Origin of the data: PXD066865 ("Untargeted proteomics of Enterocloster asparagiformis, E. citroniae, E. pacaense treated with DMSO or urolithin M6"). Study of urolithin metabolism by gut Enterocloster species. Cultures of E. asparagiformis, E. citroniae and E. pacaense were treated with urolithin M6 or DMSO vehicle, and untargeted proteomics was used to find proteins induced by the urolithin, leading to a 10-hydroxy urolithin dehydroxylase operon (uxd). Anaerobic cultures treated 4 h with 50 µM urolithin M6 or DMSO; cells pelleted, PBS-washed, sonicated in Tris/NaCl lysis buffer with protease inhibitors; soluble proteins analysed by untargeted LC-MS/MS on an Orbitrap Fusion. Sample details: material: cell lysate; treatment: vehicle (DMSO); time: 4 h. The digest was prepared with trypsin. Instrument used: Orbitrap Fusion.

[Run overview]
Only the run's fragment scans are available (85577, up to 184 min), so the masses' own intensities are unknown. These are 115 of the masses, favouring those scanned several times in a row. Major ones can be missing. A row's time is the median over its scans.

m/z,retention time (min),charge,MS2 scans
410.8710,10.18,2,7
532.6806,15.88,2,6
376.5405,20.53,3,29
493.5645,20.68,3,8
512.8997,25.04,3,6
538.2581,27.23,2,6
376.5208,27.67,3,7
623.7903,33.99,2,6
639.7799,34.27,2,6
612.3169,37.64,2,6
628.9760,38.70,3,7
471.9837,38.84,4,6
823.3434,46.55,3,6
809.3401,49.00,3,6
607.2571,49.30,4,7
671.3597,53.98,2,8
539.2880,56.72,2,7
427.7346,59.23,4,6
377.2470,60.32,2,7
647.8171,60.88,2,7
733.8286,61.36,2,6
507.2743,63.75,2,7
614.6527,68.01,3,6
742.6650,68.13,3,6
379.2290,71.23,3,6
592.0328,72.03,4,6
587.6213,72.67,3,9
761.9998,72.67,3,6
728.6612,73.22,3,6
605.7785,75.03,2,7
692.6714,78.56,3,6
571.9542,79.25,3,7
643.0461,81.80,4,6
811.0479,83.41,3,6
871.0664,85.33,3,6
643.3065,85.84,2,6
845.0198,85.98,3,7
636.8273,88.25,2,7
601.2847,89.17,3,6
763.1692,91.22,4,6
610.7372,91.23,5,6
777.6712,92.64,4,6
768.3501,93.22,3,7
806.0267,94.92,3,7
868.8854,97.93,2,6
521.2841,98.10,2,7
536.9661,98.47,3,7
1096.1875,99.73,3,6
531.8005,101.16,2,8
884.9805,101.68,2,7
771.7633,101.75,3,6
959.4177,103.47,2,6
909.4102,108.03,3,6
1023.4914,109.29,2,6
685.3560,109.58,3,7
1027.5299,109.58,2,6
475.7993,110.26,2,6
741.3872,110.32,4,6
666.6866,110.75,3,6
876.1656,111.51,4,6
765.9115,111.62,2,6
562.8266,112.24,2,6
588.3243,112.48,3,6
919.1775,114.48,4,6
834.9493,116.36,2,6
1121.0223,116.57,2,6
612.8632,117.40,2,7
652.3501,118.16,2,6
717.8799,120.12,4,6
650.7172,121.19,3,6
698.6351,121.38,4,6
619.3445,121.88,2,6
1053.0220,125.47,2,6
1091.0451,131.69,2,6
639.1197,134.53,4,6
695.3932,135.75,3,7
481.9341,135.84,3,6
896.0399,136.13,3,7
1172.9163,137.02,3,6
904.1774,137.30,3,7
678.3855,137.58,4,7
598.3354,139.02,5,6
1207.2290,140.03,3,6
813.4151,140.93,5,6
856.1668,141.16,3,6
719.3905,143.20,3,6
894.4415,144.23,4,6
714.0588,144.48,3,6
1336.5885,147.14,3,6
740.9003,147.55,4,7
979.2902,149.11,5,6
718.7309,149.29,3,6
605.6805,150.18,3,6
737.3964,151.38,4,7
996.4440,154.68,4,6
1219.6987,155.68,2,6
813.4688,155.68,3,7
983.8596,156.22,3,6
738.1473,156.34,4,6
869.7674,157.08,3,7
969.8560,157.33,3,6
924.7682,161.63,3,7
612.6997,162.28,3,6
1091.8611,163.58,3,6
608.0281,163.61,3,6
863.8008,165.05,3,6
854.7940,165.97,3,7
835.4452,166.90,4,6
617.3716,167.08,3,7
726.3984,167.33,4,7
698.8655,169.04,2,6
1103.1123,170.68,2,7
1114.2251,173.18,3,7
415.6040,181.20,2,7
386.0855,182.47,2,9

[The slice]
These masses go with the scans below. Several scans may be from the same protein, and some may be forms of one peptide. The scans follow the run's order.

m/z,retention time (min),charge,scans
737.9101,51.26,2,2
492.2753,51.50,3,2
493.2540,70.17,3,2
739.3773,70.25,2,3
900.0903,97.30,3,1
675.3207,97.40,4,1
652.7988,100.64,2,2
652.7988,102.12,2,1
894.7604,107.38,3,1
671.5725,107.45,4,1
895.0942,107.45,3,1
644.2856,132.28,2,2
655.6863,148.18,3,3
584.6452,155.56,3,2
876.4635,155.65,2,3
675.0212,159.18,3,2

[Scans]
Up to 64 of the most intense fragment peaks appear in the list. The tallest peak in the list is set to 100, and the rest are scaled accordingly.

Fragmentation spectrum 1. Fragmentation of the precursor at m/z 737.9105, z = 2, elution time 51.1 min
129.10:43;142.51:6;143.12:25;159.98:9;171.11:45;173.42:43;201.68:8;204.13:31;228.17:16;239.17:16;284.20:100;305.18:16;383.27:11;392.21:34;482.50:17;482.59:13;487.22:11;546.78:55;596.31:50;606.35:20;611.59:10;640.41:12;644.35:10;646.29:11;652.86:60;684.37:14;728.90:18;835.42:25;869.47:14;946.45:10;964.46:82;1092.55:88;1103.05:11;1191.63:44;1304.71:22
Assigned peaks: 204.13 is y2; 305.18 is y3; 392.21 is y4; 606.35 is y6; 835.42 is y8; 964.46 is y9; 1092.55 is y10; 546.78 is y10(2+); 1191.63 is y11; 596.31 is y11(2+); 1304.71 is y12; 652.86 is y12(2+); 171.11 is b2; 284.20 is b3; 383.27 is b4; 640.41 is b6; 869.47 is b8; 129.10 is y1-H2O; 946.45 is y9-H2O; 644.35 is y12-NH3(2+); 143.12 is a2; 728.90 is prec-H2O(2+); 228.17 is int. VK
Assignment: AVIVKENDTLSTGK
Probability correct: 0.99

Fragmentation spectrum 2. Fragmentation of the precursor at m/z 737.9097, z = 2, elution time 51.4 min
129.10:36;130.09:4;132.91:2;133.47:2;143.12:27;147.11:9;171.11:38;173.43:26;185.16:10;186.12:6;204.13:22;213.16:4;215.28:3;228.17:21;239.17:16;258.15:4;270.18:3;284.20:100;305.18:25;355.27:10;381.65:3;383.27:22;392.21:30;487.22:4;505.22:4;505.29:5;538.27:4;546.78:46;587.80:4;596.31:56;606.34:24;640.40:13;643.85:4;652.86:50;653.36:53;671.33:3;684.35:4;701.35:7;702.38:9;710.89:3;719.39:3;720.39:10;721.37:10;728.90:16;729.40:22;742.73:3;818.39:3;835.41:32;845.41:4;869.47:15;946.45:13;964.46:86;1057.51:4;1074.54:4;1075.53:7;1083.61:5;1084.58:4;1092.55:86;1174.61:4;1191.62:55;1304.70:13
The same precursor as scan 1 and at about the same time. The peaks in common include that scan's y8, y9, y10, y10(2+), y11, y11(2+), y12 and y12(2+).
Assigned peaks: 147.11 is y1; 204.13 is y2; 305.18 is y3; 392.21 is y4; 505.29 is y5; 606.34 is y6; 721.37 is y7; 835.41 is y8; 964.46 is y9; 1092.55 is y10; 546.78 is y10(2+); 1191.62 is y11; 596.31 is y11(2+); 1304.70 is y12; 652.86 is y12(2+); 702.38 is y13(2+); 171.11 is b2; 284.20 is b3; 383.27 is b4; 640.40 is b6; 869.47 is b8; 1083.61 is b10; 129.10 is y1-H2O; 130.09 is y1-NH3; 186.12 is y2-H2O; 818.39 is y8-NH3; 946.45 is y9-H2O; 1074.54 is y10-H2O; 1075.53 is y10-NH3; 538.27 is y10-NH3(2+); 587.80 is y11-NH3(2+); 643.85 is y12-H2O(2+); 143.12 is a2; 355.27 is a4; 728.90 is prec-H2O(2+); 729.40 is prec-NH3(2+); 185.16 is int. VI-CO; 213.16 is int. VI; 228.17 is int. VK; 487.22 is int. KEND; 653.36 is y12(2+) 13C
Assignment: AVIVKENDTLSTGK
Probability correct: 0.99

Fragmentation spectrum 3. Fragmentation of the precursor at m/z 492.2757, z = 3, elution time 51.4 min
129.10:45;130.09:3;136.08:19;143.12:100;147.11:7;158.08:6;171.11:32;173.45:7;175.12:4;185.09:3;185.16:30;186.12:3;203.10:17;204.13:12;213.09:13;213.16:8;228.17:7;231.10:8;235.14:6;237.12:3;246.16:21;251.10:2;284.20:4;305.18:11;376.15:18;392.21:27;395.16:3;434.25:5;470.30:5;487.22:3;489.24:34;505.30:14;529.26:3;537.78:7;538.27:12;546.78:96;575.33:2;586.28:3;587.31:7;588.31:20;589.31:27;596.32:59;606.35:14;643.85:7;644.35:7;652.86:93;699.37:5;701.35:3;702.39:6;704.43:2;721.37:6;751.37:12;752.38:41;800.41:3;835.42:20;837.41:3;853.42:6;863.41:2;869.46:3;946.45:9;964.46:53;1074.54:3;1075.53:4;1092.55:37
The same neutral mass as scan 2, in a different charge state and at about the same time. Recurring here: scan 2's y7, y8, y9, y10, y10(2+), y11(2+), y12(2+) and y13(2+).
Assigned peaks: 147.11 is y1; 204.13 is y2; 305.18 is y3; 392.21 is y4; 505.30 is y5; 606.35 is y6; 721.37 is y7; 835.42 is y8; 964.46 is y9; 1092.55 is y10; 546.78 is y10(2+); 596.32 is y11(2+); 652.86 is y12(2+); 702.39 is y13(2+); 171.11 is b2; 284.20 is b3; 129.10 is y1-H2O; 130.09 is y1-NH3; 186.12 is y2-H2O; 589.31 is y6-NH3; 946.45 is y9-H2O; 1074.54 is y10-H2O; 1075.53 is y10-NH3; 537.78 is y10-H2O(2+); 538.27 is y10-NH3(2+); 587.31 is y11-H2O(2+); 643.85 is y12-H2O(2+); 644.35 is y12-NH3(2+); 143.12 is a2; 185.16 is int. VI-CO; 213.16 is int. VI; 228.17 is int. VK; 470.30 is int. IVKE; 487.22 is int. KEND
Assignment: AVIVKENDTLSTGK
Probability correct: 0.99

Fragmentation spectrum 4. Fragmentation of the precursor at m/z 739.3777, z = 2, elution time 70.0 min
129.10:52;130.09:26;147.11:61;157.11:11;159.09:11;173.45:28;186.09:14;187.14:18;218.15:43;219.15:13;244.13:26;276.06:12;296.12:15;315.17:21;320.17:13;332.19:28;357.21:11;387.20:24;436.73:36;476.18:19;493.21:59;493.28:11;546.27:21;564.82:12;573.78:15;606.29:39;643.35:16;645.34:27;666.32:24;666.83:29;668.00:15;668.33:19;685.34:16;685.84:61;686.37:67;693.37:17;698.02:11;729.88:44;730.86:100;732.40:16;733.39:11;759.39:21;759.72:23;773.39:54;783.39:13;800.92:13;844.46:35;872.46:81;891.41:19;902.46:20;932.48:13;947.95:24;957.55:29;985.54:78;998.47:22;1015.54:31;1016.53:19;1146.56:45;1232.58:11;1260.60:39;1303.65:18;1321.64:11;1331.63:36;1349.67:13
Assigned peaks: 147.11 is y1; 218.15 is y2; 332.19 is y3; 493.21 is y4; 606.29 is y5; 932.48 is y8; 1321.64 is y11; 320.17 is b2; 546.27 is b4; 645.34 is b5; 773.39 is b6; 387.20 is b6(2+); 872.46 is b7; 436.73 is b7(2+); 985.54 is b8; 493.28 is b8(2+); 1146.56 is b9; 573.78 is b9(2+); 1260.60 is b10; 1331.63 is b11; 666.32 is b11(2+); 129.10 is y1-H2O; 130.09 is y1-NH3; 315.17 is y3-NH3; 476.18 is y4-NH3; 1303.65 is y11-H2O; 844.46 is a7; 957.55 is a8; 730.86 is prec-NH3(2+); 186.09 is int. NA; 276.06 is int. C[+58.0055]N; 666.83 is b11(2+) 13C
Assignment: RYPEVQVIC[+58.0055]NAK
Probability correct: 0.90

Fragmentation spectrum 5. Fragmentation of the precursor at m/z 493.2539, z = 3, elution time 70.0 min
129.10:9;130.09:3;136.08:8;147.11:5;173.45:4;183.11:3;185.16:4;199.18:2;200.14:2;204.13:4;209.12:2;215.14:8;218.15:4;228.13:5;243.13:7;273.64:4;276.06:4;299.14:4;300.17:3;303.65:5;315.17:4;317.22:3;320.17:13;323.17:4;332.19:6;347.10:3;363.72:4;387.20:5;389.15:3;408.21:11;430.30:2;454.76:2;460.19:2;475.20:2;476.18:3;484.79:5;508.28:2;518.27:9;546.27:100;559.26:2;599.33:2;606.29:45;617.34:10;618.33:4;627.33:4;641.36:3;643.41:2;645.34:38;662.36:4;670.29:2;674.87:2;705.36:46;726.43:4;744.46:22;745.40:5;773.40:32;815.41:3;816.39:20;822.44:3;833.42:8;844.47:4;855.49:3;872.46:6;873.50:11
Same neutral mass as scan 4, in a different charge state and at about the same time. The peaks in common include scan 4's b5, b6, b6(2+), b7, y1, y2, y3 and y5.
Assigned peaks: 147.11 is y1; 218.15 is y2; 332.19 is y3; 606.29 is y5; 303.65 is y5(2+); 705.36 is y6; 833.42 is y7; 320.17 is b2; 209.12 is b3(2+); 546.27 is b4; 273.64 is b4(2+); 645.34 is b5; 323.17 is b5(2+); 773.40 is b6; 387.20 is b6(2+); 872.46 is b7; 129.10 is y1-H2O; 130.09 is y1-NH3; 200.14 is y2-H2O; 315.17 is y3-NH3; 475.20 is y4-H2O; 476.18 is y4-NH3; 816.39 is y7-NH3; 627.33 is b5-H2O; 518.27 is a4; 617.34 is a5; 745.40 is a6; 844.47 is a7; 228.13 is int. VQ; 276.06 is int. C[+58.0055]N; 347.10 is int. C[+58.0055]NA; 389.15 is int. IC[+58.0055]N; 460.19 is int. IC[+58.0055]NA; 136.08 is imm(Y)
Assignment: RYPEVQVIC[+58.0055]NAK
Probability correct: 0.90
Another precursor seems to contribute: IETNVIIGK (2+, m/z 493.80): 204.13 is y2; 243.13 is b2; 317.22 is y3; 430.30 is y4; 643.41 is y6; 744.46 is y7; 873.50 is y8

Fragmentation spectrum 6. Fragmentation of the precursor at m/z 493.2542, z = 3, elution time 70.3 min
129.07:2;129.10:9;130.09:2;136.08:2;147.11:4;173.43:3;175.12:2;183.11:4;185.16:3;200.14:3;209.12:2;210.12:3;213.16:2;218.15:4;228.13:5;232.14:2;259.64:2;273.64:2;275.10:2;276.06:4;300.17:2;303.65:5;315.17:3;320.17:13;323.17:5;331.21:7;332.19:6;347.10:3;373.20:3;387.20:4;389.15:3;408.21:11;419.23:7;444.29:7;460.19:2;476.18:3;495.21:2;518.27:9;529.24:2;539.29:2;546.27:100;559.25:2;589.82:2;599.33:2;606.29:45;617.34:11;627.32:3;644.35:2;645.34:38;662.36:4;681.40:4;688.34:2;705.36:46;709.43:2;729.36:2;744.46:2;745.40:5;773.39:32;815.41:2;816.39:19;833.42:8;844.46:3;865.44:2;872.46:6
The same neutral mass as scan 4, in a different charge state and at about the same time. Recurring here: that scan's b5, b6, b6(2+), b7, y1, y2, y3 and y5.
Assigned peaks: 147.11 is y1; 218.15 is y2; 332.19 is y3; 606.29 is y5; 303.65 is y5(2+); 705.36 is y6; 833.42 is y7; 320.17 is b2; 209.12 is b3(2+); 546.27 is b4; 273.64 is b4(2+); 645.34 is b5; 323.17 is b5(2+); 773.39 is b6; 387.20 is b6(2+); 872.46 is b7; 129.10 is y1-H2O; 130.09 is y1-NH3; 200.14 is y2-H2O; 315.17 is y3-NH3; 476.18 is y4-NH3; 688.34 is y6-NH3; 816.39 is y7-NH3; 529.24 is b4-NH3; 627.32 is b5-H2O; 518.27 is a4; 617.34 is a5; 745.40 is a6; 844.46 is a7; 185.16 is int. VI-CO; 213.16 is int. VI; 228.13 is int. VQ; 275.10 is int. IC[+58.0055]; 276.06 is int. C[+58.0055]N; 347.10 is int. C[+58.0055]NA; 389.15 is int. IC[+58.0055]N; 460.19 is int. IC[+58.0055]NA; 136.08 is imm(Y)
Assignment: RYPEVQVIC[+58.0055]NAK
Probability correct: 0.90

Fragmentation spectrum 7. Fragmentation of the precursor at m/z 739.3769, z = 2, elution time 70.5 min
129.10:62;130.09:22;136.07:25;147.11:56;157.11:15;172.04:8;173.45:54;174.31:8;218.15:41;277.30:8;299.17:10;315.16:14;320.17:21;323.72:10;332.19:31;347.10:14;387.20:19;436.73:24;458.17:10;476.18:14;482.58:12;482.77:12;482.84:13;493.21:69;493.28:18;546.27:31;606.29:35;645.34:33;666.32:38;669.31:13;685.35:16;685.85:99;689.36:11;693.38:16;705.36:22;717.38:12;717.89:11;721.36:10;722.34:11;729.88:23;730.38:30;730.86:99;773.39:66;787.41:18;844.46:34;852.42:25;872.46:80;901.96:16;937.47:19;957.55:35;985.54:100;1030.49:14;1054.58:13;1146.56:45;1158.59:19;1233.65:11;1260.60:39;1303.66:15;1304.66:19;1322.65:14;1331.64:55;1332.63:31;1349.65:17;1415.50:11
The same neutral mass as scan 5, in a different charge state and at about the same time. Recurring here: scan 5's b6, b6(2+), b7, y1, y2, y3, y5 and y6.
Assigned peaks: 147.11 is y1; 218.15 is y2; 332.19 is y3; 493.21 is y4; 606.29 is y5; 705.36 is y6; 1158.59 is y10; 320.17 is b2; 546.27 is b4; 645.34 is b5; 773.39 is b6; 387.20 is b6(2+); 872.46 is b7; 436.73 is b7(2+); 985.54 is b8; 493.28 is b8(2+); 1146.56 is b9; 1260.60 is b10; 1331.64 is b11; 666.32 is b11(2+); 129.10 is y1-H2O; 130.09 is y1-NH3; 315.16 is y3-NH3; 476.18 is y4-NH3; 844.46 is a7; 957.55 is a8; 730.38 is prec-H2O(2+); 730.86 is prec-NH3(2+); 347.10 is int. C[+58.0055]NA; 136.07 is imm(Y)
Assignment: RYPEVQVIC[+58.0055]NAK
Probability correct: 0.90

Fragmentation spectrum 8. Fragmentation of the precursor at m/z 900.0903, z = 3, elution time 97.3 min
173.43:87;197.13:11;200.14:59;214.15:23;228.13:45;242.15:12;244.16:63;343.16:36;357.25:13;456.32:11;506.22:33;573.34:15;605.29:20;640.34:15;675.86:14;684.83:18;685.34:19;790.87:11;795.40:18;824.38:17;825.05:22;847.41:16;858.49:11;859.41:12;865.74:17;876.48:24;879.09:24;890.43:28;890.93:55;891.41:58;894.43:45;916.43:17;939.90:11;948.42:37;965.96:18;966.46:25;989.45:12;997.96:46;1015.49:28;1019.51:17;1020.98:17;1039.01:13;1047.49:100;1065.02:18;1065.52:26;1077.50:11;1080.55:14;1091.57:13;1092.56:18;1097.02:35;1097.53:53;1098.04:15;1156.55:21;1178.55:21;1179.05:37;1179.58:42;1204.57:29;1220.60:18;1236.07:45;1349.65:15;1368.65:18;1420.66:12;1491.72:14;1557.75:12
Assigned peaks: 573.34 is y5; 858.49 is y8; 1019.51 is y9; 1368.65 is y12; 684.83 is y12(2+); 891.41 is y15(2+); 948.42 is y16(2+); 997.96 is y17(2+); 1047.49 is y18(2+); 1097.02 is y19(2+); 1178.55 is y20(2+); 1236.07 is y21(2+); 824.38 is y21(3+); 228.13 is b2; 343.16 is b3; 506.22 is b4; 605.29 is b5; 939.90 is y16-NH3(2+); 965.96 is y17-CH4SO(2+); 989.45 is y17-NH3(2+); 1015.49 is y18-CH4SO(2+); 1065.02 is y19-CH4SO(2+); 200.14 is a2; 685.34 is y12(2+) 13C; 966.46 is y17-CH4SO(2+) 13C; 1065.52 is y19-CH4SO(2+) 13C; 1097.53 is y19(2+) 13C; 1179.05 is y20(2+) 13C
Assignment: NLDYVVVNHM[+15.9949]EPDHC[+58.0055]ATLGEIVR
Probability correct: 0.90

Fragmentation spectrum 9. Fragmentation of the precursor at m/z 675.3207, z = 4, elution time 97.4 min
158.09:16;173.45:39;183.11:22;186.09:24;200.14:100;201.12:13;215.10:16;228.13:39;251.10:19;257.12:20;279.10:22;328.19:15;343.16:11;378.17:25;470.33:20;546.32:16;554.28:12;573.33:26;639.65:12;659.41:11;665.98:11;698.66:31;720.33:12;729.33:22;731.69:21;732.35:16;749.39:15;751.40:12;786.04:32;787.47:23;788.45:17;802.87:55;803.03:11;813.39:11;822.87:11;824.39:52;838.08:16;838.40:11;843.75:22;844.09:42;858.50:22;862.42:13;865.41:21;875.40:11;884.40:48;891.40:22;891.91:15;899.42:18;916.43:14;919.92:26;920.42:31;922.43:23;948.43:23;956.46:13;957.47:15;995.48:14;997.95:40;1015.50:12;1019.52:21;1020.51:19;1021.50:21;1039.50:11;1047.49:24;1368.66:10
The same neutral mass as scan 8, in a different charge state and at about the same time. Shared peaks include that scan's y8, y9, y12, y15(2+), y16(2+), y17(2+), y18(2+) and y21(3+).
Assigned peaks: 573.33 is y5; 787.47 is y7; 858.50 is y8; 1019.52 is y9; 1368.66 is y12; 822.87 is y14(2+); 891.40 is y15(2+); 948.43 is y16(2+); 997.95 is y17(2+); 1047.49 is y18(2+); 698.66 is y18(3+); 731.69 is y19(3+); 786.04 is y20(3+); 824.39 is y21(3+); 228.13 is b2; 343.16 is b3; 158.09 is y1-NH3; 1015.50 is y18-CH4SO(2+); 200.14 is a2; 378.17 is int. DYV
Assignment: NLDYVVVNHM[+15.9949]EPDHC[+58.0055]ATLGEIVR
Probability correct: 0.90

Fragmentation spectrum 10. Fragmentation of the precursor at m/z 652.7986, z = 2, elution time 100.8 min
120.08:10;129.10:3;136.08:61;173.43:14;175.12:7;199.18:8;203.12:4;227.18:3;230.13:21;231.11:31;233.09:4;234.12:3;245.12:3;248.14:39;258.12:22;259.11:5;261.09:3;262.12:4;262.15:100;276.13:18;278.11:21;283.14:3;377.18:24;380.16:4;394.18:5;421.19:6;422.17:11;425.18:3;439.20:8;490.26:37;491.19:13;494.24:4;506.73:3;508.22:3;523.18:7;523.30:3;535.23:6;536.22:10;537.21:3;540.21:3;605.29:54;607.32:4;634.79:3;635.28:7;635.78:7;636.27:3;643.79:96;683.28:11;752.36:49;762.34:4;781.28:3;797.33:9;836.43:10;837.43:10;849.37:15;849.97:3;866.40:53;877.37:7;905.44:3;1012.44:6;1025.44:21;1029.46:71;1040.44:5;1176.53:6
Assigned peaks: 175.12 is y1; 262.15 is y2; 377.18 is y3; 490.26 is y4; 605.29 is y5; 752.36 is y6; 866.40 is y7; 1029.46 is y8; 1176.53 is y9; 276.13 is b2; 439.20 is b3; 245.12 is y2-NH3; 849.37 is y7-NH3; 1012.44 is y8-NH3; 506.73 is y8-NH3(2+); 258.12 is b2-H2O; 259.11 is b2-NH3; 421.19 is b3-H2O; 422.17 is b3-NH3; 535.23 is b4-H2O; 536.22 is b4-NH3; 683.28 is b5-NH3; 797.33 is b6-H2O; 1025.44 is b8-H2O; 248.14 is a2; 643.79 is prec-H2O(2+); 234.12 is int. NF-CO; 262.12 is int. NF; 278.11 is int. YN; 425.18 is int. FYN; 540.21 is int. YNFD; 120.08 is imm(F); 136.08 is imm(Y)
Assignment: QFYNFDIDSR
Probability correct: 0.99

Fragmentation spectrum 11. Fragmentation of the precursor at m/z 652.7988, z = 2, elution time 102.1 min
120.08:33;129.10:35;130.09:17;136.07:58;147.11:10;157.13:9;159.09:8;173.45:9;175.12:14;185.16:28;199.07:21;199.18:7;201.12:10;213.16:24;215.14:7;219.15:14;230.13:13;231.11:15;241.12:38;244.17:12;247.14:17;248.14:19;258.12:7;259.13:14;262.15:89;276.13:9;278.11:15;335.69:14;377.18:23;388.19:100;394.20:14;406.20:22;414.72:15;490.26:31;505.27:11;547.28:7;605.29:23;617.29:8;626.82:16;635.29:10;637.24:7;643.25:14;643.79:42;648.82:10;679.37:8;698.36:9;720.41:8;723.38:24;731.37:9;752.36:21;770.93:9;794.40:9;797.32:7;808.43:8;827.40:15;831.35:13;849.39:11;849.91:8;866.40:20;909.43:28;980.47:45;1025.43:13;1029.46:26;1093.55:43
The same precursor as scan 10. The peaks in common include that scan's y1, y2, y3, y4, y5, y6, y7 and y8.
Assigned peaks: 175.12 is y1; 262.15 is y2; 377.18 is y3; 490.26 is y4; 605.29 is y5; 752.36 is y6; 866.40 is y7; 1029.46 is y8; 276.13 is b2; 258.12 is b2-H2O; 797.32 is b6-H2O; 1025.43 is b8-H2O; 248.14 is a2; 643.79 is prec-H2O(2+); 120.08 is imm(F); 136.07 is imm(Y)
Assignment: QFYNFDIDSR
Probability correct: 0.99

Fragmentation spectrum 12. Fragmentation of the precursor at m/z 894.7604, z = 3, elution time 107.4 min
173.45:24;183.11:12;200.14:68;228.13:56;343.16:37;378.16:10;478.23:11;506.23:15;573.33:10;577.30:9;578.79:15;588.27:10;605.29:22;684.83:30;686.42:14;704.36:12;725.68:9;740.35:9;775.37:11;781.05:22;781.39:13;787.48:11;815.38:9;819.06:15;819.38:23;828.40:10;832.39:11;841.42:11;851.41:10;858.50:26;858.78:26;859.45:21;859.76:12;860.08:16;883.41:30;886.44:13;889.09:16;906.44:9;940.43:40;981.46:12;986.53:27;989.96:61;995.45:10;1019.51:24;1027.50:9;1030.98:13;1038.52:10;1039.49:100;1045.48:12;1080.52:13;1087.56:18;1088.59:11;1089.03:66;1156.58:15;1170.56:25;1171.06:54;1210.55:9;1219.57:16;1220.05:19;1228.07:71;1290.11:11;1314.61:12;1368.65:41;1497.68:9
Relative to scan 8, the neutral mass is about 15.99 Da lighter. Recurring here: scan 8's b3, b4, b5, y5, y8, y9, y12 and y12(2+). Shifted by that mass, divided by the ion's charge: that scan's y15(2+) to 883.41, y16(2+) to 940.43, y17(2+) to 989.96, y18(2+) to 1039.49, y19(2+) to 1089.03.
Assigned peaks: 573.33 is y5; 686.42 is y6; 858.50 is y8; 1019.51 is y9; 1156.58 is y10; 578.79 is y10(2+); 1368.65 is y12; 684.83 is y12(2+); 883.41 is y15(2+); 940.43 is y16(2+); 989.96 is y17(2+); 1039.49 is y18(2+); 1089.03 is y19(2+); 1170.56 is y20(2+); 1228.07 is y21(2+); 228.13 is b2; 343.16 is b3; 506.23 is b4; 605.29 is b5; 704.36 is b6; 1314.61 is b11; 832.39 is b14(2+); 740.35 is y13-H2O(2+); 981.46 is y17-NH3(2+); 1030.98 is y18-NH3(2+); 1080.52 is y19-NH3(2+); 1219.57 is y21-NH3(2+); 588.27 is b5-NH3; 200.14 is a2; 478.23 is a4; 577.30 is a5; 889.09 is prec-NH3(3+); 378.16 is int. DYV; 1171.06 is y20(2+) 13C
Assignment: NLDYVVVNHMEPDHC[+58.0055]ATLGEIVR
Probability correct: 0.90

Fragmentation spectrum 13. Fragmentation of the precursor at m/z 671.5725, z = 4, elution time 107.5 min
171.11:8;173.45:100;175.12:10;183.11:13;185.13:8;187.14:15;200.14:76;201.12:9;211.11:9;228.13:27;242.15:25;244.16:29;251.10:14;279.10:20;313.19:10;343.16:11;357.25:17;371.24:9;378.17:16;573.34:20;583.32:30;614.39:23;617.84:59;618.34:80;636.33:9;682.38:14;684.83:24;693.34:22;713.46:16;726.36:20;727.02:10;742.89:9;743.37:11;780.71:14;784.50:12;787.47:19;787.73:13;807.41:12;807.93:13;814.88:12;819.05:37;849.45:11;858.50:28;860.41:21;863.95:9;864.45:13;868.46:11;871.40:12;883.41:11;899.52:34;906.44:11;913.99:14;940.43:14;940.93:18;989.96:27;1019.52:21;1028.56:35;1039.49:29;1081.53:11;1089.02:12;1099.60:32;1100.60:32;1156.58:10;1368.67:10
Assigned peaks: 175.12 is y1; 573.34 is y5; 787.47 is y7; 858.50 is y8; 1019.52 is y9; 1156.58 is y10; 1368.67 is y12; 684.83 is y12(2+); 814.88 is y14(2+); 883.41 is y15(2+); 940.43 is y16(2+); 989.96 is y17(2+); 1039.49 is y18(2+); 693.34 is y18(3+); 1089.02 is y19(2+); 726.36 is y19(3+); 780.71 is y20(3+); 819.05 is y21(3+); 228.13 is b2; 343.16 is b3; 211.11 is b2-NH3; 200.14 is a2; 313.19 is int. VVN; 378.17 is int. DYV; 940.93 is y16(2+) 13C
Assignment: NLDYVVVNHMEPDHC[+58.0055]ATLGEIVR picked at isotope +1
Probability correct: 0.90

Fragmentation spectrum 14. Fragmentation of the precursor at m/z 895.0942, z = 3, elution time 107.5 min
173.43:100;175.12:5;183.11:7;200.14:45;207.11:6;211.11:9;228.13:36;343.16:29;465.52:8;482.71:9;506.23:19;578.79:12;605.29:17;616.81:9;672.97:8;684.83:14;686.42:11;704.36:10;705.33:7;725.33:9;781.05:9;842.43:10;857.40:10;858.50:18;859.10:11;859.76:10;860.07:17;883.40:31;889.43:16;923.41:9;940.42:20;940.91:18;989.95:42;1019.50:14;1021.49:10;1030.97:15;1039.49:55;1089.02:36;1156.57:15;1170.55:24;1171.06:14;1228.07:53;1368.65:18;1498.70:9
Assigned peaks: 175.12 is y1; 686.42 is y6; 858.50 is y8; 1156.57 is y10; 578.79 is y10(2+); 1368.65 is y12; 684.83 is y12(2+); 883.40 is y15(2+); 940.42 is y16(2+); 989.95 is y17(2+); 1039.49 is y18(2+); 1089.02 is y19(2+); 1170.55 is y20(2+); 1228.07 is y21(2+); 228.13 is b2; 343.16 is b3; 506.23 is b4; 605.29 is b5; 704.36 is b6; 1030.97 is y18-NH3(2+); 211.11 is b2-NH3; 200.14 is a2
Assignment: NLDYVVVNHMEPDHC[+58.0055]ATLGEIVR picked at isotope +1
Probability correct: 0.90

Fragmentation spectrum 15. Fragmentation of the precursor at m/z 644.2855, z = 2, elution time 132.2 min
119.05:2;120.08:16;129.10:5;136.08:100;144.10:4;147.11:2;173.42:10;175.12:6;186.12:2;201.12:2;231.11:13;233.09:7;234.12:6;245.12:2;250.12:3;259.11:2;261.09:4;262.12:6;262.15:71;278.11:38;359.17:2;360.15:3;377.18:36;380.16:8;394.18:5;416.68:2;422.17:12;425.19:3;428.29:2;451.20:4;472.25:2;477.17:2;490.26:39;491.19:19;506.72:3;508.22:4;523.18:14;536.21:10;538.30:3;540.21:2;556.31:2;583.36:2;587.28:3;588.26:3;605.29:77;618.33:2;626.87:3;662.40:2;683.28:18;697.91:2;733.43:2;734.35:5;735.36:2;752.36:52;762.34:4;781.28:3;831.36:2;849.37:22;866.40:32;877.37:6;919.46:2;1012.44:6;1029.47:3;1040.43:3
Compared with scan 10, this peptide measures about 17.03 Da lighter. The peaks in common include scan 10's y1, y2, y3, y4, y5, y6, y7 and y8. Shifted by that mass: that scan's b2 to 259.11, b3 to 422.17.
Assigned peaks: 175.12 is y1; 262.15 is y2; 377.18 is y3; 490.26 is y4; 605.29 is y5; 752.36 is y6; 866.40 is y7; 1029.47 is y8; 259.11 is b2; 422.17 is b3; 536.21 is b4; 683.28 is b5; 245.12 is y2-NH3; 359.17 is y3-H2O; 360.15 is y3-NH3; 472.25 is y4-H2O; 587.28 is y5-H2O; 588.26 is y5-NH3; 734.35 is y6-H2O; 849.37 is y7-NH3; 1012.44 is y8-NH3; 506.72 is y8-NH3(2+); 781.28 is b6-NH3; 231.11 is a2; 394.18 is a3; 508.22 is a4; 234.12 is int. NF-CO; 250.12 is int. YN-CO; 262.12 is int. NF; 278.11 is int. YN; 425.19 is int. FYN; 540.21 is int. YNFD; 120.08 is imm(F); 136.08 is imm(Y)
Assignment: (-17.03)-QFYNFDIDSR
Probability correct: 0.99

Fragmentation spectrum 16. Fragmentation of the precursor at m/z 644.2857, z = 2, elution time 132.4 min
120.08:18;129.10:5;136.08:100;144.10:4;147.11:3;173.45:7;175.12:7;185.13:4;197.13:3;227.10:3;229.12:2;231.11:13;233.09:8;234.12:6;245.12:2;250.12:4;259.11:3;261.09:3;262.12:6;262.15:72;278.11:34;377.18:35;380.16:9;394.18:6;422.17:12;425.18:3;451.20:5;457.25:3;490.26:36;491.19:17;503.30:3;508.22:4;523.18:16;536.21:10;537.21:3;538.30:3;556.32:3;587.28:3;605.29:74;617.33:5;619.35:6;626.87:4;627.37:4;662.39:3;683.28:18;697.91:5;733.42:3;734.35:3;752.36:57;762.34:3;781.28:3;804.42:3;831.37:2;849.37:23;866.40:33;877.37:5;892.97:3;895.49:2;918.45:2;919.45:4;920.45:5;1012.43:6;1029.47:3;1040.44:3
The same precursor as scan 15 and at about the same time. Recurring here: scan 15's y1, y2, y3, y4, y5, y6, y7 and y8.
Assigned peaks: 175.12 is y1; 262.15 is y2; 377.18 is y3; 490.26 is y4; 605.29 is y5; 752.36 is y6; 866.40 is y7; 1029.47 is y8; 259.11 is b2; 422.17 is b3; 536.21 is b4; 683.28 is b5; 245.12 is y2-NH3; 587.28 is y5-H2O; 734.35 is y6-H2O; 849.37 is y7-NH3; 1012.43 is y8-NH3; 781.28 is b6-NH3; 231.11 is a2; 394.18 is a3; 508.22 is a4; 229.12 is int. DI; 234.12 is int. NF-CO; 250.12 is int. YN-CO; 262.12 is int. NF; 278.11 is int. YN; 425.18 is int. FYN; 120.08 is imm(F); 136.08 is imm(Y)
Assignment: (-17.03)-QFYNFDIDSR
Probability correct: 0.99

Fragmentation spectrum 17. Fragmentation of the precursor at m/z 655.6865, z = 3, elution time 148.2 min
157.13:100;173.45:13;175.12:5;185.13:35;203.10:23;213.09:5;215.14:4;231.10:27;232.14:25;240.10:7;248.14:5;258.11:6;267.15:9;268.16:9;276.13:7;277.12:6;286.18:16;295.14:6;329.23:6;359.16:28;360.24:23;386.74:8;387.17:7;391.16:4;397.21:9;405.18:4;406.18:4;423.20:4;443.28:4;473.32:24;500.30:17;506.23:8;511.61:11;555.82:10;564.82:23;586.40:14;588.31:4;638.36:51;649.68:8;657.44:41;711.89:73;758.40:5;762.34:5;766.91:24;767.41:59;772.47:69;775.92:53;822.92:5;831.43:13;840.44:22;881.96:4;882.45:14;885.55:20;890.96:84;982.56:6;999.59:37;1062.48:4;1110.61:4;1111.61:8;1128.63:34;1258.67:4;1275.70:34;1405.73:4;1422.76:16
Assigned peaks: 175.12 is y1; 232.14 is y2; 360.24 is y3; 473.32 is y4; 586.40 is y5; 657.44 is y6; 329.23 is y6(2+); 772.47 is y7; 386.74 is y7(2+); 885.55 is y8; 443.28 is y8(2+); 999.59 is y9; 500.30 is y9(2+); 1128.63 is y10; 564.82 is y10(2+); 1275.70 is y11; 638.36 is y11(2+); 1422.76 is y12; 711.89 is y12(2+); 775.92 is y13(2+); 840.44 is y14(2+); 890.96 is y15(2+); 185.13 is b2; 286.18 is b3; 982.56 is y9-NH3; 1111.61 is y10-NH3; 555.82 is y10-H2O(2+); 1258.67 is y11-NH3; 766.91 is y13-H2O(2+); 767.41 is y13-NH3(2+); 831.43 is y14-H2O(2+); 881.96 is y15-H2O(2+); 882.45 is y15-NH3(2+); 268.16 is b3-H2O; 397.21 is b4-H2O; 1062.48 is b9-H2O; 157.13 is a2; 649.68 is prec-H2O(3+); 203.10 is int. TE-CO; 213.09 is int. TE-H2O; 215.14 is int. IT; 231.10 is int. TE; 240.10 is int. EQ-H2O; 248.14 is int. QF-CO; 258.11 is int. EQ; 267.15 is int. FF-CO; 276.13 is int. QF; 277.12 is int. FE; 295.14 is int. FF; 359.16 is int. TEQ; 387.17 is int. EQF-H2O; 391.16 is int. FEN; 405.18 is int. EQF; 423.20 is int. QFF; 506.23 is int. TEQF
Assignment: AITEQFFENIDALLKGR
Probability correct: 0.99

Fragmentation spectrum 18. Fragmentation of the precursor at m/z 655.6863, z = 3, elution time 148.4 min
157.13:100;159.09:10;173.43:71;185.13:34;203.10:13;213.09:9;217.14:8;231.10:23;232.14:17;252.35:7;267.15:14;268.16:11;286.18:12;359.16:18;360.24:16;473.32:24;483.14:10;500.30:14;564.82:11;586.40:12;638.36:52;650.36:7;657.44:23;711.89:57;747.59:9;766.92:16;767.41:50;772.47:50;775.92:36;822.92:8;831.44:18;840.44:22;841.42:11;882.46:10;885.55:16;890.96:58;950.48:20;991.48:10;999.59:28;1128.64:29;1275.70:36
The same precursor as scan 17 and at about the same time. Shared peaks include that scan's y10, y10(2+), y11, y11(2+), y12(2+), y13(2+), y14(2+) and y15(2+).
Assigned peaks: 232.14 is y2; 360.24 is y3; 473.32 is y4; 586.40 is y5; 657.44 is y6; 772.47 is y7; 885.55 is y8; 999.59 is y9; 500.30 is y9(2+); 1128.64 is y10; 564.82 is y10(2+); 1275.70 is y11; 638.36 is y11(2+); 711.89 is y12(2+); 775.92 is y13(2+); 840.44 is y14(2+); 890.96 is y15(2+); 185.13 is b2; 286.18 is b3; 766.92 is y13-H2O(2+); 767.41 is y13-NH3(2+); 831.44 is y14-H2O(2+); 882.46 is y15-NH3(2+); 268.16 is b3-H2O; 157.13 is a2; 203.10 is int. TE-CO; 213.09 is int. TE-H2O; 231.10 is int. TE; 359.16 is int. TEQ
Assignment: AITEQFFENIDALLKGR
Probability correct: 0.99

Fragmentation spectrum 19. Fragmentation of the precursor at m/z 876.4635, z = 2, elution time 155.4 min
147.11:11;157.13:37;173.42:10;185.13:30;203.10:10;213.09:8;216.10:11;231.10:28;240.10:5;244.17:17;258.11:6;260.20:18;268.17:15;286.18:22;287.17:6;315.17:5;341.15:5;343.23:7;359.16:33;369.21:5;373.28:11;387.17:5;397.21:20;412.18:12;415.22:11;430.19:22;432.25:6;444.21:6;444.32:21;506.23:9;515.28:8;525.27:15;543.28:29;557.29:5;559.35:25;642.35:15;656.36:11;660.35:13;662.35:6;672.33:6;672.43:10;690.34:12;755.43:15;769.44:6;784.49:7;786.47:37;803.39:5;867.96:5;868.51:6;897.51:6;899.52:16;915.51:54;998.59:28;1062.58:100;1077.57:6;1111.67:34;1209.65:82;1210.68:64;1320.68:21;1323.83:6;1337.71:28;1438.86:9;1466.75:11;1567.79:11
Against scan 18, the neutral mass is about 213.12 Da lighter. Shared peaks include that scan's b2 and b3. Shifted by that mass: that scan's y3 to 147.11 (y1 here), y4 to 260.20 (y2 here), y5 to 373.28 (y3 here), y6 to 444.32 (y4 here), y7 to 559.35 (y5 here).
Assigned peaks: 147.11 is y1; 260.20 is y2; 373.28 is y3; 444.32 is y4; 559.35 is y5; 672.43 is y6; 786.47 is y7; 915.51 is y8; 1062.58 is y9; 1209.65 is y10; 1337.71 is y11; 1466.75 is y12; 1567.79 is y13; 185.13 is b2; 286.18 is b3; 415.22 is b4; 543.28 is b5; 690.34 is b6; 769.44 is y7-NH3; 897.51 is y8-H2O; 1320.68 is y11-NH3; 660.35 is y11-H2O(2+); 268.17 is b3-H2O; 397.21 is b4-H2O; 525.27 is b5-H2O; 672.33 is b6-H2O; 157.13 is a2; 515.28 is a5; 662.35 is a6; 203.10 is int. TE-CO; 213.09 is int. TE-H2O; 231.10 is int. TE; 240.10 is int. EQ-H2O; 258.11 is int. EQ; 341.15 is int. TEQ-H2O; 359.16 is int. TEQ; 506.23 is int. TEQF
Assignment: AITEQFFENIDALLK
Probability correct: 0.99
Another precursor seems to contribute: SGAVDIVIVDSVAALVPK (2+, m/z 877.01): 216.10 is b3; 244.17 is y2; 315.17 is b4; 343.23 is y3; 430.19 is b5; 642.35 is b7; 755.43 is b8; 784.49 is y8; 899.52 is y9; 998.59 is y10; 1111.67 is y11; 1323.83 is y13; 1438.86 is y14

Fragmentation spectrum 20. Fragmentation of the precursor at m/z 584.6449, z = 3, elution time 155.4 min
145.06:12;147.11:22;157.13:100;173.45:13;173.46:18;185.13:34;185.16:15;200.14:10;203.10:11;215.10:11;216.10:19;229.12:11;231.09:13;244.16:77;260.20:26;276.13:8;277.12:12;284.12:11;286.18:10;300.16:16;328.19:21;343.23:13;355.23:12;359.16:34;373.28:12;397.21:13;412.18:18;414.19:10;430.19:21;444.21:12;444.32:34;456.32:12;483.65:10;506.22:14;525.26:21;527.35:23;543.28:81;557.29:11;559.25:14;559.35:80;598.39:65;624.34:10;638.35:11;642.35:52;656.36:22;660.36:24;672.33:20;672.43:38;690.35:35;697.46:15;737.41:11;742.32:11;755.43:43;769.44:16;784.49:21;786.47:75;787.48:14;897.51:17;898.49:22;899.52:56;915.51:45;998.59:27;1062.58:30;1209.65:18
Same neutral mass as scan 19, in a different charge state and at about the same time. Shared peaks include scan 19's y3, y4, y5, y6, y7, y8, y9 and y10.
Assigned peaks: 147.11 is y1; 260.20 is y2; 373.28 is y3; 444.32 is y4; 559.35 is y5; 672.43 is y6; 786.47 is y7; 915.51 is y8; 1062.58 is y9; 1209.65 is y10; 185.13 is b2; 286.18 is b3; 543.28 is b5; 690.35 is b6; 769.44 is y7-NH3; 897.51 is y8-H2O; 898.49 is y8-NH3; 660.36 is y11-H2O(2+); 397.21 is b4-H2O; 525.26 is b5-H2O; 672.33 is b6-H2O; 157.13 is a2; 229.12 is int. ID; 276.13 is int. QF; 277.12 is int. FE; 300.16 is int. IDA; 359.16 is int. TEQ; 506.22 is int. TEQF
Assignment: AITEQFFENIDALLK
Probability correct: 0.99
Another precursor seems to contribute: SGAVDIVIVDSVAALVPK (3+, m/z 585.01): 145.06 is b2; 216.10 is b3; 244.16 is y2; 343.23 is y3; 430.19 is b5; 456.32 is y4; 527.35 is y5; 598.39 is y6; 642.35 is b7; 697.46 is y7; 755.43 is b8; 784.49 is y8; 899.52 is y9; 998.59 is y10

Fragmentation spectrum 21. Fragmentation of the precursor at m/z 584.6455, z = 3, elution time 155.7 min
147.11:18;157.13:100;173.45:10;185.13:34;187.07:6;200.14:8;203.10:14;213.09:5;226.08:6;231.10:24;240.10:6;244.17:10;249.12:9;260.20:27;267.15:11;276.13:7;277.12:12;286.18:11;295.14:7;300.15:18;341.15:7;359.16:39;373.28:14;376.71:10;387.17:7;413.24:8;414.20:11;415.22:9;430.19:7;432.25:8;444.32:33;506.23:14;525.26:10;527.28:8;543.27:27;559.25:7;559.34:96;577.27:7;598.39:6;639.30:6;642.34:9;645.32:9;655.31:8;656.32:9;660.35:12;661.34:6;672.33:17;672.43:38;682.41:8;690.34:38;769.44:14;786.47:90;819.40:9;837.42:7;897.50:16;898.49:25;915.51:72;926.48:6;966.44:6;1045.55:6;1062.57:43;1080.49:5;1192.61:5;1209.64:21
Same precursor as scan 20 and at about the same time. The peaks in common include scan 20's y3, y4, y5, y6, y7, y8, y9 and y10.
Assigned peaks: 147.11 is y1; 260.20 is y2; 373.28 is y3; 444.32 is y4; 559.34 is y5; 672.43 is y6; 786.47 is y7; 915.51 is y8; 1062.57 is y9; 1209.64 is y10; 185.13 is b2; 286.18 is b3; 415.22 is b4; 543.27 is b5; 690.34 is b6; 837.42 is b7; 966.44 is b8; 1080.49 is b9; 769.44 is y7-NH3; 897.50 is y8-H2O; 898.49 is y8-NH3; 1045.55 is y9-NH3; 1192.61 is y10-NH3; 660.35 is y11-H2O(2+); 525.26 is b5-H2O; 672.33 is b6-H2O; 819.40 is b7-H2O; 157.13 is a2; 187.07 is int. DA; 203.10 is int. TE-CO; 213.09 is int. TE-H2O; 231.10 is int. TE; 249.12 is int. FE-CO; 267.15 is int. FF-CO; 276.13 is int. QF; 277.12 is int. FE; 295.14 is int. FF; 300.15 is int. IDA; 341.15 is int. TEQ-H2O; 359.16 is int. TEQ; 413.24 is int. IDAL; 414.20 is int. NIDA; 506.23 is int. TEQF
Assignment: AITEQFFENIDALLK
Probability correct: 0.99

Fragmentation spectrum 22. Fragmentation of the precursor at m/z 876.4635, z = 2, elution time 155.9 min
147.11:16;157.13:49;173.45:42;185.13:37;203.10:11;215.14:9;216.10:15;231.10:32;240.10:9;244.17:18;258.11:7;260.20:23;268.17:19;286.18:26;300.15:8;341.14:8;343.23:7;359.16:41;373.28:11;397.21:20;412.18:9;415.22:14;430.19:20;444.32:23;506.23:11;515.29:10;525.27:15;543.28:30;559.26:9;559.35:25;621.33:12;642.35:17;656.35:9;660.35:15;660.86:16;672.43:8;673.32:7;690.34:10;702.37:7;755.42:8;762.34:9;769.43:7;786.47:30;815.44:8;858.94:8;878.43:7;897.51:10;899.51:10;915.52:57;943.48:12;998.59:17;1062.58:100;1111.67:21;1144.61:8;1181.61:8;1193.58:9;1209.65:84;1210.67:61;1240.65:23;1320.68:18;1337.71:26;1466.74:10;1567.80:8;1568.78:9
Same precursor as scan 19 and at about the same time. Shared peaks include scan 19's y6, y7, y8, y9, y10, y11, y12 and y13.
Assigned peaks: 147.11 is y1; 260.20 is y2; 373.28 is y3; 444.32 is y4; 559.35 is y5; 672.43 is y6; 786.47 is y7; 915.52 is y8; 1062.58 is y9; 1209.65 is y10; 1337.71 is y11; 1466.74 is y12; 1567.80 is y13; 185.13 is b2; 286.18 is b3; 415.22 is b4; 543.28 is b5; 690.34 is b6; 1193.58 is b10; 897.51 is y8-H2O; 1320.68 is y11-NH3; 660.35 is y11-H2O(2+); 660.86 is y11-NH3(2+); 268.17 is b3-H2O; 397.21 is b4-H2O; 525.27 is b5-H2O; 673.32 is b6-NH3; 157.13 is a2; 515.29 is a5; 203.10 is int. TE-CO; 215.14 is int. IT; 231.10 is int. TE; 240.10 is int. EQ-H2O; 258.11 is int. EQ; 300.15 is int. IDA; 341.14 is int. TEQ-H2O; 359.16 is int. TEQ
Assignment: AITEQFFENIDALLK
Probability correct: 0.99
Another precursor seems to contribute: SGAVDIVIVDSVAALVPK (2+, m/z 877.01): 216.10 is b3; 244.17 is y2; 343.23 is y3; 430.19 is b5; 642.35 is b7; 998.59 is y10; 1111.67 is y11

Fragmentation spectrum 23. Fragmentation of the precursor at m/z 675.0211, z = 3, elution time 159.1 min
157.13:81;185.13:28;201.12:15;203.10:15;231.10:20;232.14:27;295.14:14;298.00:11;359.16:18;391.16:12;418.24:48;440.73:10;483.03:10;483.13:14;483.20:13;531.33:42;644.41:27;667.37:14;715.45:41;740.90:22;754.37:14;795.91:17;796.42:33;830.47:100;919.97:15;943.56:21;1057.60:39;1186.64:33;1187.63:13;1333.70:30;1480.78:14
Compared with scan 17, this peptide measures about 58.00 Da heavier. Recurring here: scan 17's b2 and y2. Shifted by that mass: that scan's y3 to 418.24, y4 to 531.33, y5 to 644.41, y6 to 715.45, y7 to 830.47.
Assigned peaks: 232.14 is y2; 418.24 is y3; 531.33 is y4; 644.41 is y5; 715.45 is y6; 830.47 is y7; 943.56 is y8; 1057.60 is y9; 1186.64 is y10; 1333.70 is y11; 667.37 is y11(2+); 1480.78 is y12; 740.90 is y12(2+); 919.97 is y15(2+); 185.13 is b2; 795.91 is y13-H2O(2+); 796.42 is y13-NH3(2+); 157.13 is a2; 203.10 is int. TE-CO; 231.10 is int. TE; 295.14 is int. FF; 359.16 is int. TEQ; 391.16 is int. FEN
Assignment: AITEQFFENIDALLK(+58.01)GR
Probability correct: 0.75

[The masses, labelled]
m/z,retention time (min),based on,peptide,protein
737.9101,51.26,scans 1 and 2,AVIVKENDTLSTGK,Flavorubredoxin (A0A3E2VFB8)
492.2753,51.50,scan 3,AVIVKENDTLSTGK,Flavorubredoxin (A0A3E2VFB8)
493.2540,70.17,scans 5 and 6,RYPEVQVIC[+58.0055]NAK,Flavorubredoxin (A0A3E2VFB8)
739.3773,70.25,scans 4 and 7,RYPEVQVIC[+58.0055]NAK,Flavorubredoxin (A0A3E2VFB8)
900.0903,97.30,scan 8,NLDYVVVNHM[+15.9949]EPDHC[+58.0055]ATLGEIVR,Flavorubredoxin (A0A3E2VFB8)
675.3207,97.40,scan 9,NLDYVVVNHM[+15.9949]EPDHC[+58.0055]ATLGEIVR,Flavorubredoxin (A0A3E2VFB8)
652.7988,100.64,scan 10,QFYNFDIDSR,Flavorubredoxin (A0A3E2VFB8)
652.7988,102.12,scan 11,QFYNFDIDSR,Flavorubredoxin (A0A3E2VFB8)
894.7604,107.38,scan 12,NLDYVVVNHMEPDHC[+58.0055]ATLGEIVR,Flavorubredoxin (A0A3E2VFB8)
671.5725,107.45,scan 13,NLDYVVVNHMEPDHC[+58.0055]ATLGEIVR picked at isotope +1,Flavorubredoxin (A0A3E2VFB8)
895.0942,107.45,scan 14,NLDYVVVNHMEPDHC[+58.0055]ATLGEIVR picked at isotope +1,Flavorubredoxin (A0A3E2VFB8)
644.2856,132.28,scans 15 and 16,(-17.03)-QFYNFDIDSR,Flavorubredoxin (A0A3E2VFB8)
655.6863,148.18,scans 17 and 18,AITEQFFENIDALLKGR,Flavorubredoxin (A0A3E2VFB8)
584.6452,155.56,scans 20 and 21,AITEQFFENIDALLK,Flavorubredoxin (A0A3E2VFB8)
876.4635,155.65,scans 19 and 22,AITEQFFENIDALLK,Flavorubredoxin (A0A3E2VFB8)
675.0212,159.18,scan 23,AITEQFFENIDALLK(+58.01)GR (uncertain),"Flavorubredoxin (A0A3E2VFB8), if the peptide is right"

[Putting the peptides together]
- Scans 1, 2, 3, 4, 5, 6, 7, 8, 9, 10, 11, 12, 13, 14, 15, 16, 17, 18, 19, 20, 21 and 22: 6 peptides of Flavorubredoxin (ABID13_000168, A0A3E2VFB8, Enterocloster citroniae). These scans cover residues 55-106 and 113-136 of its 400 residues. Scan 23 may belong here too.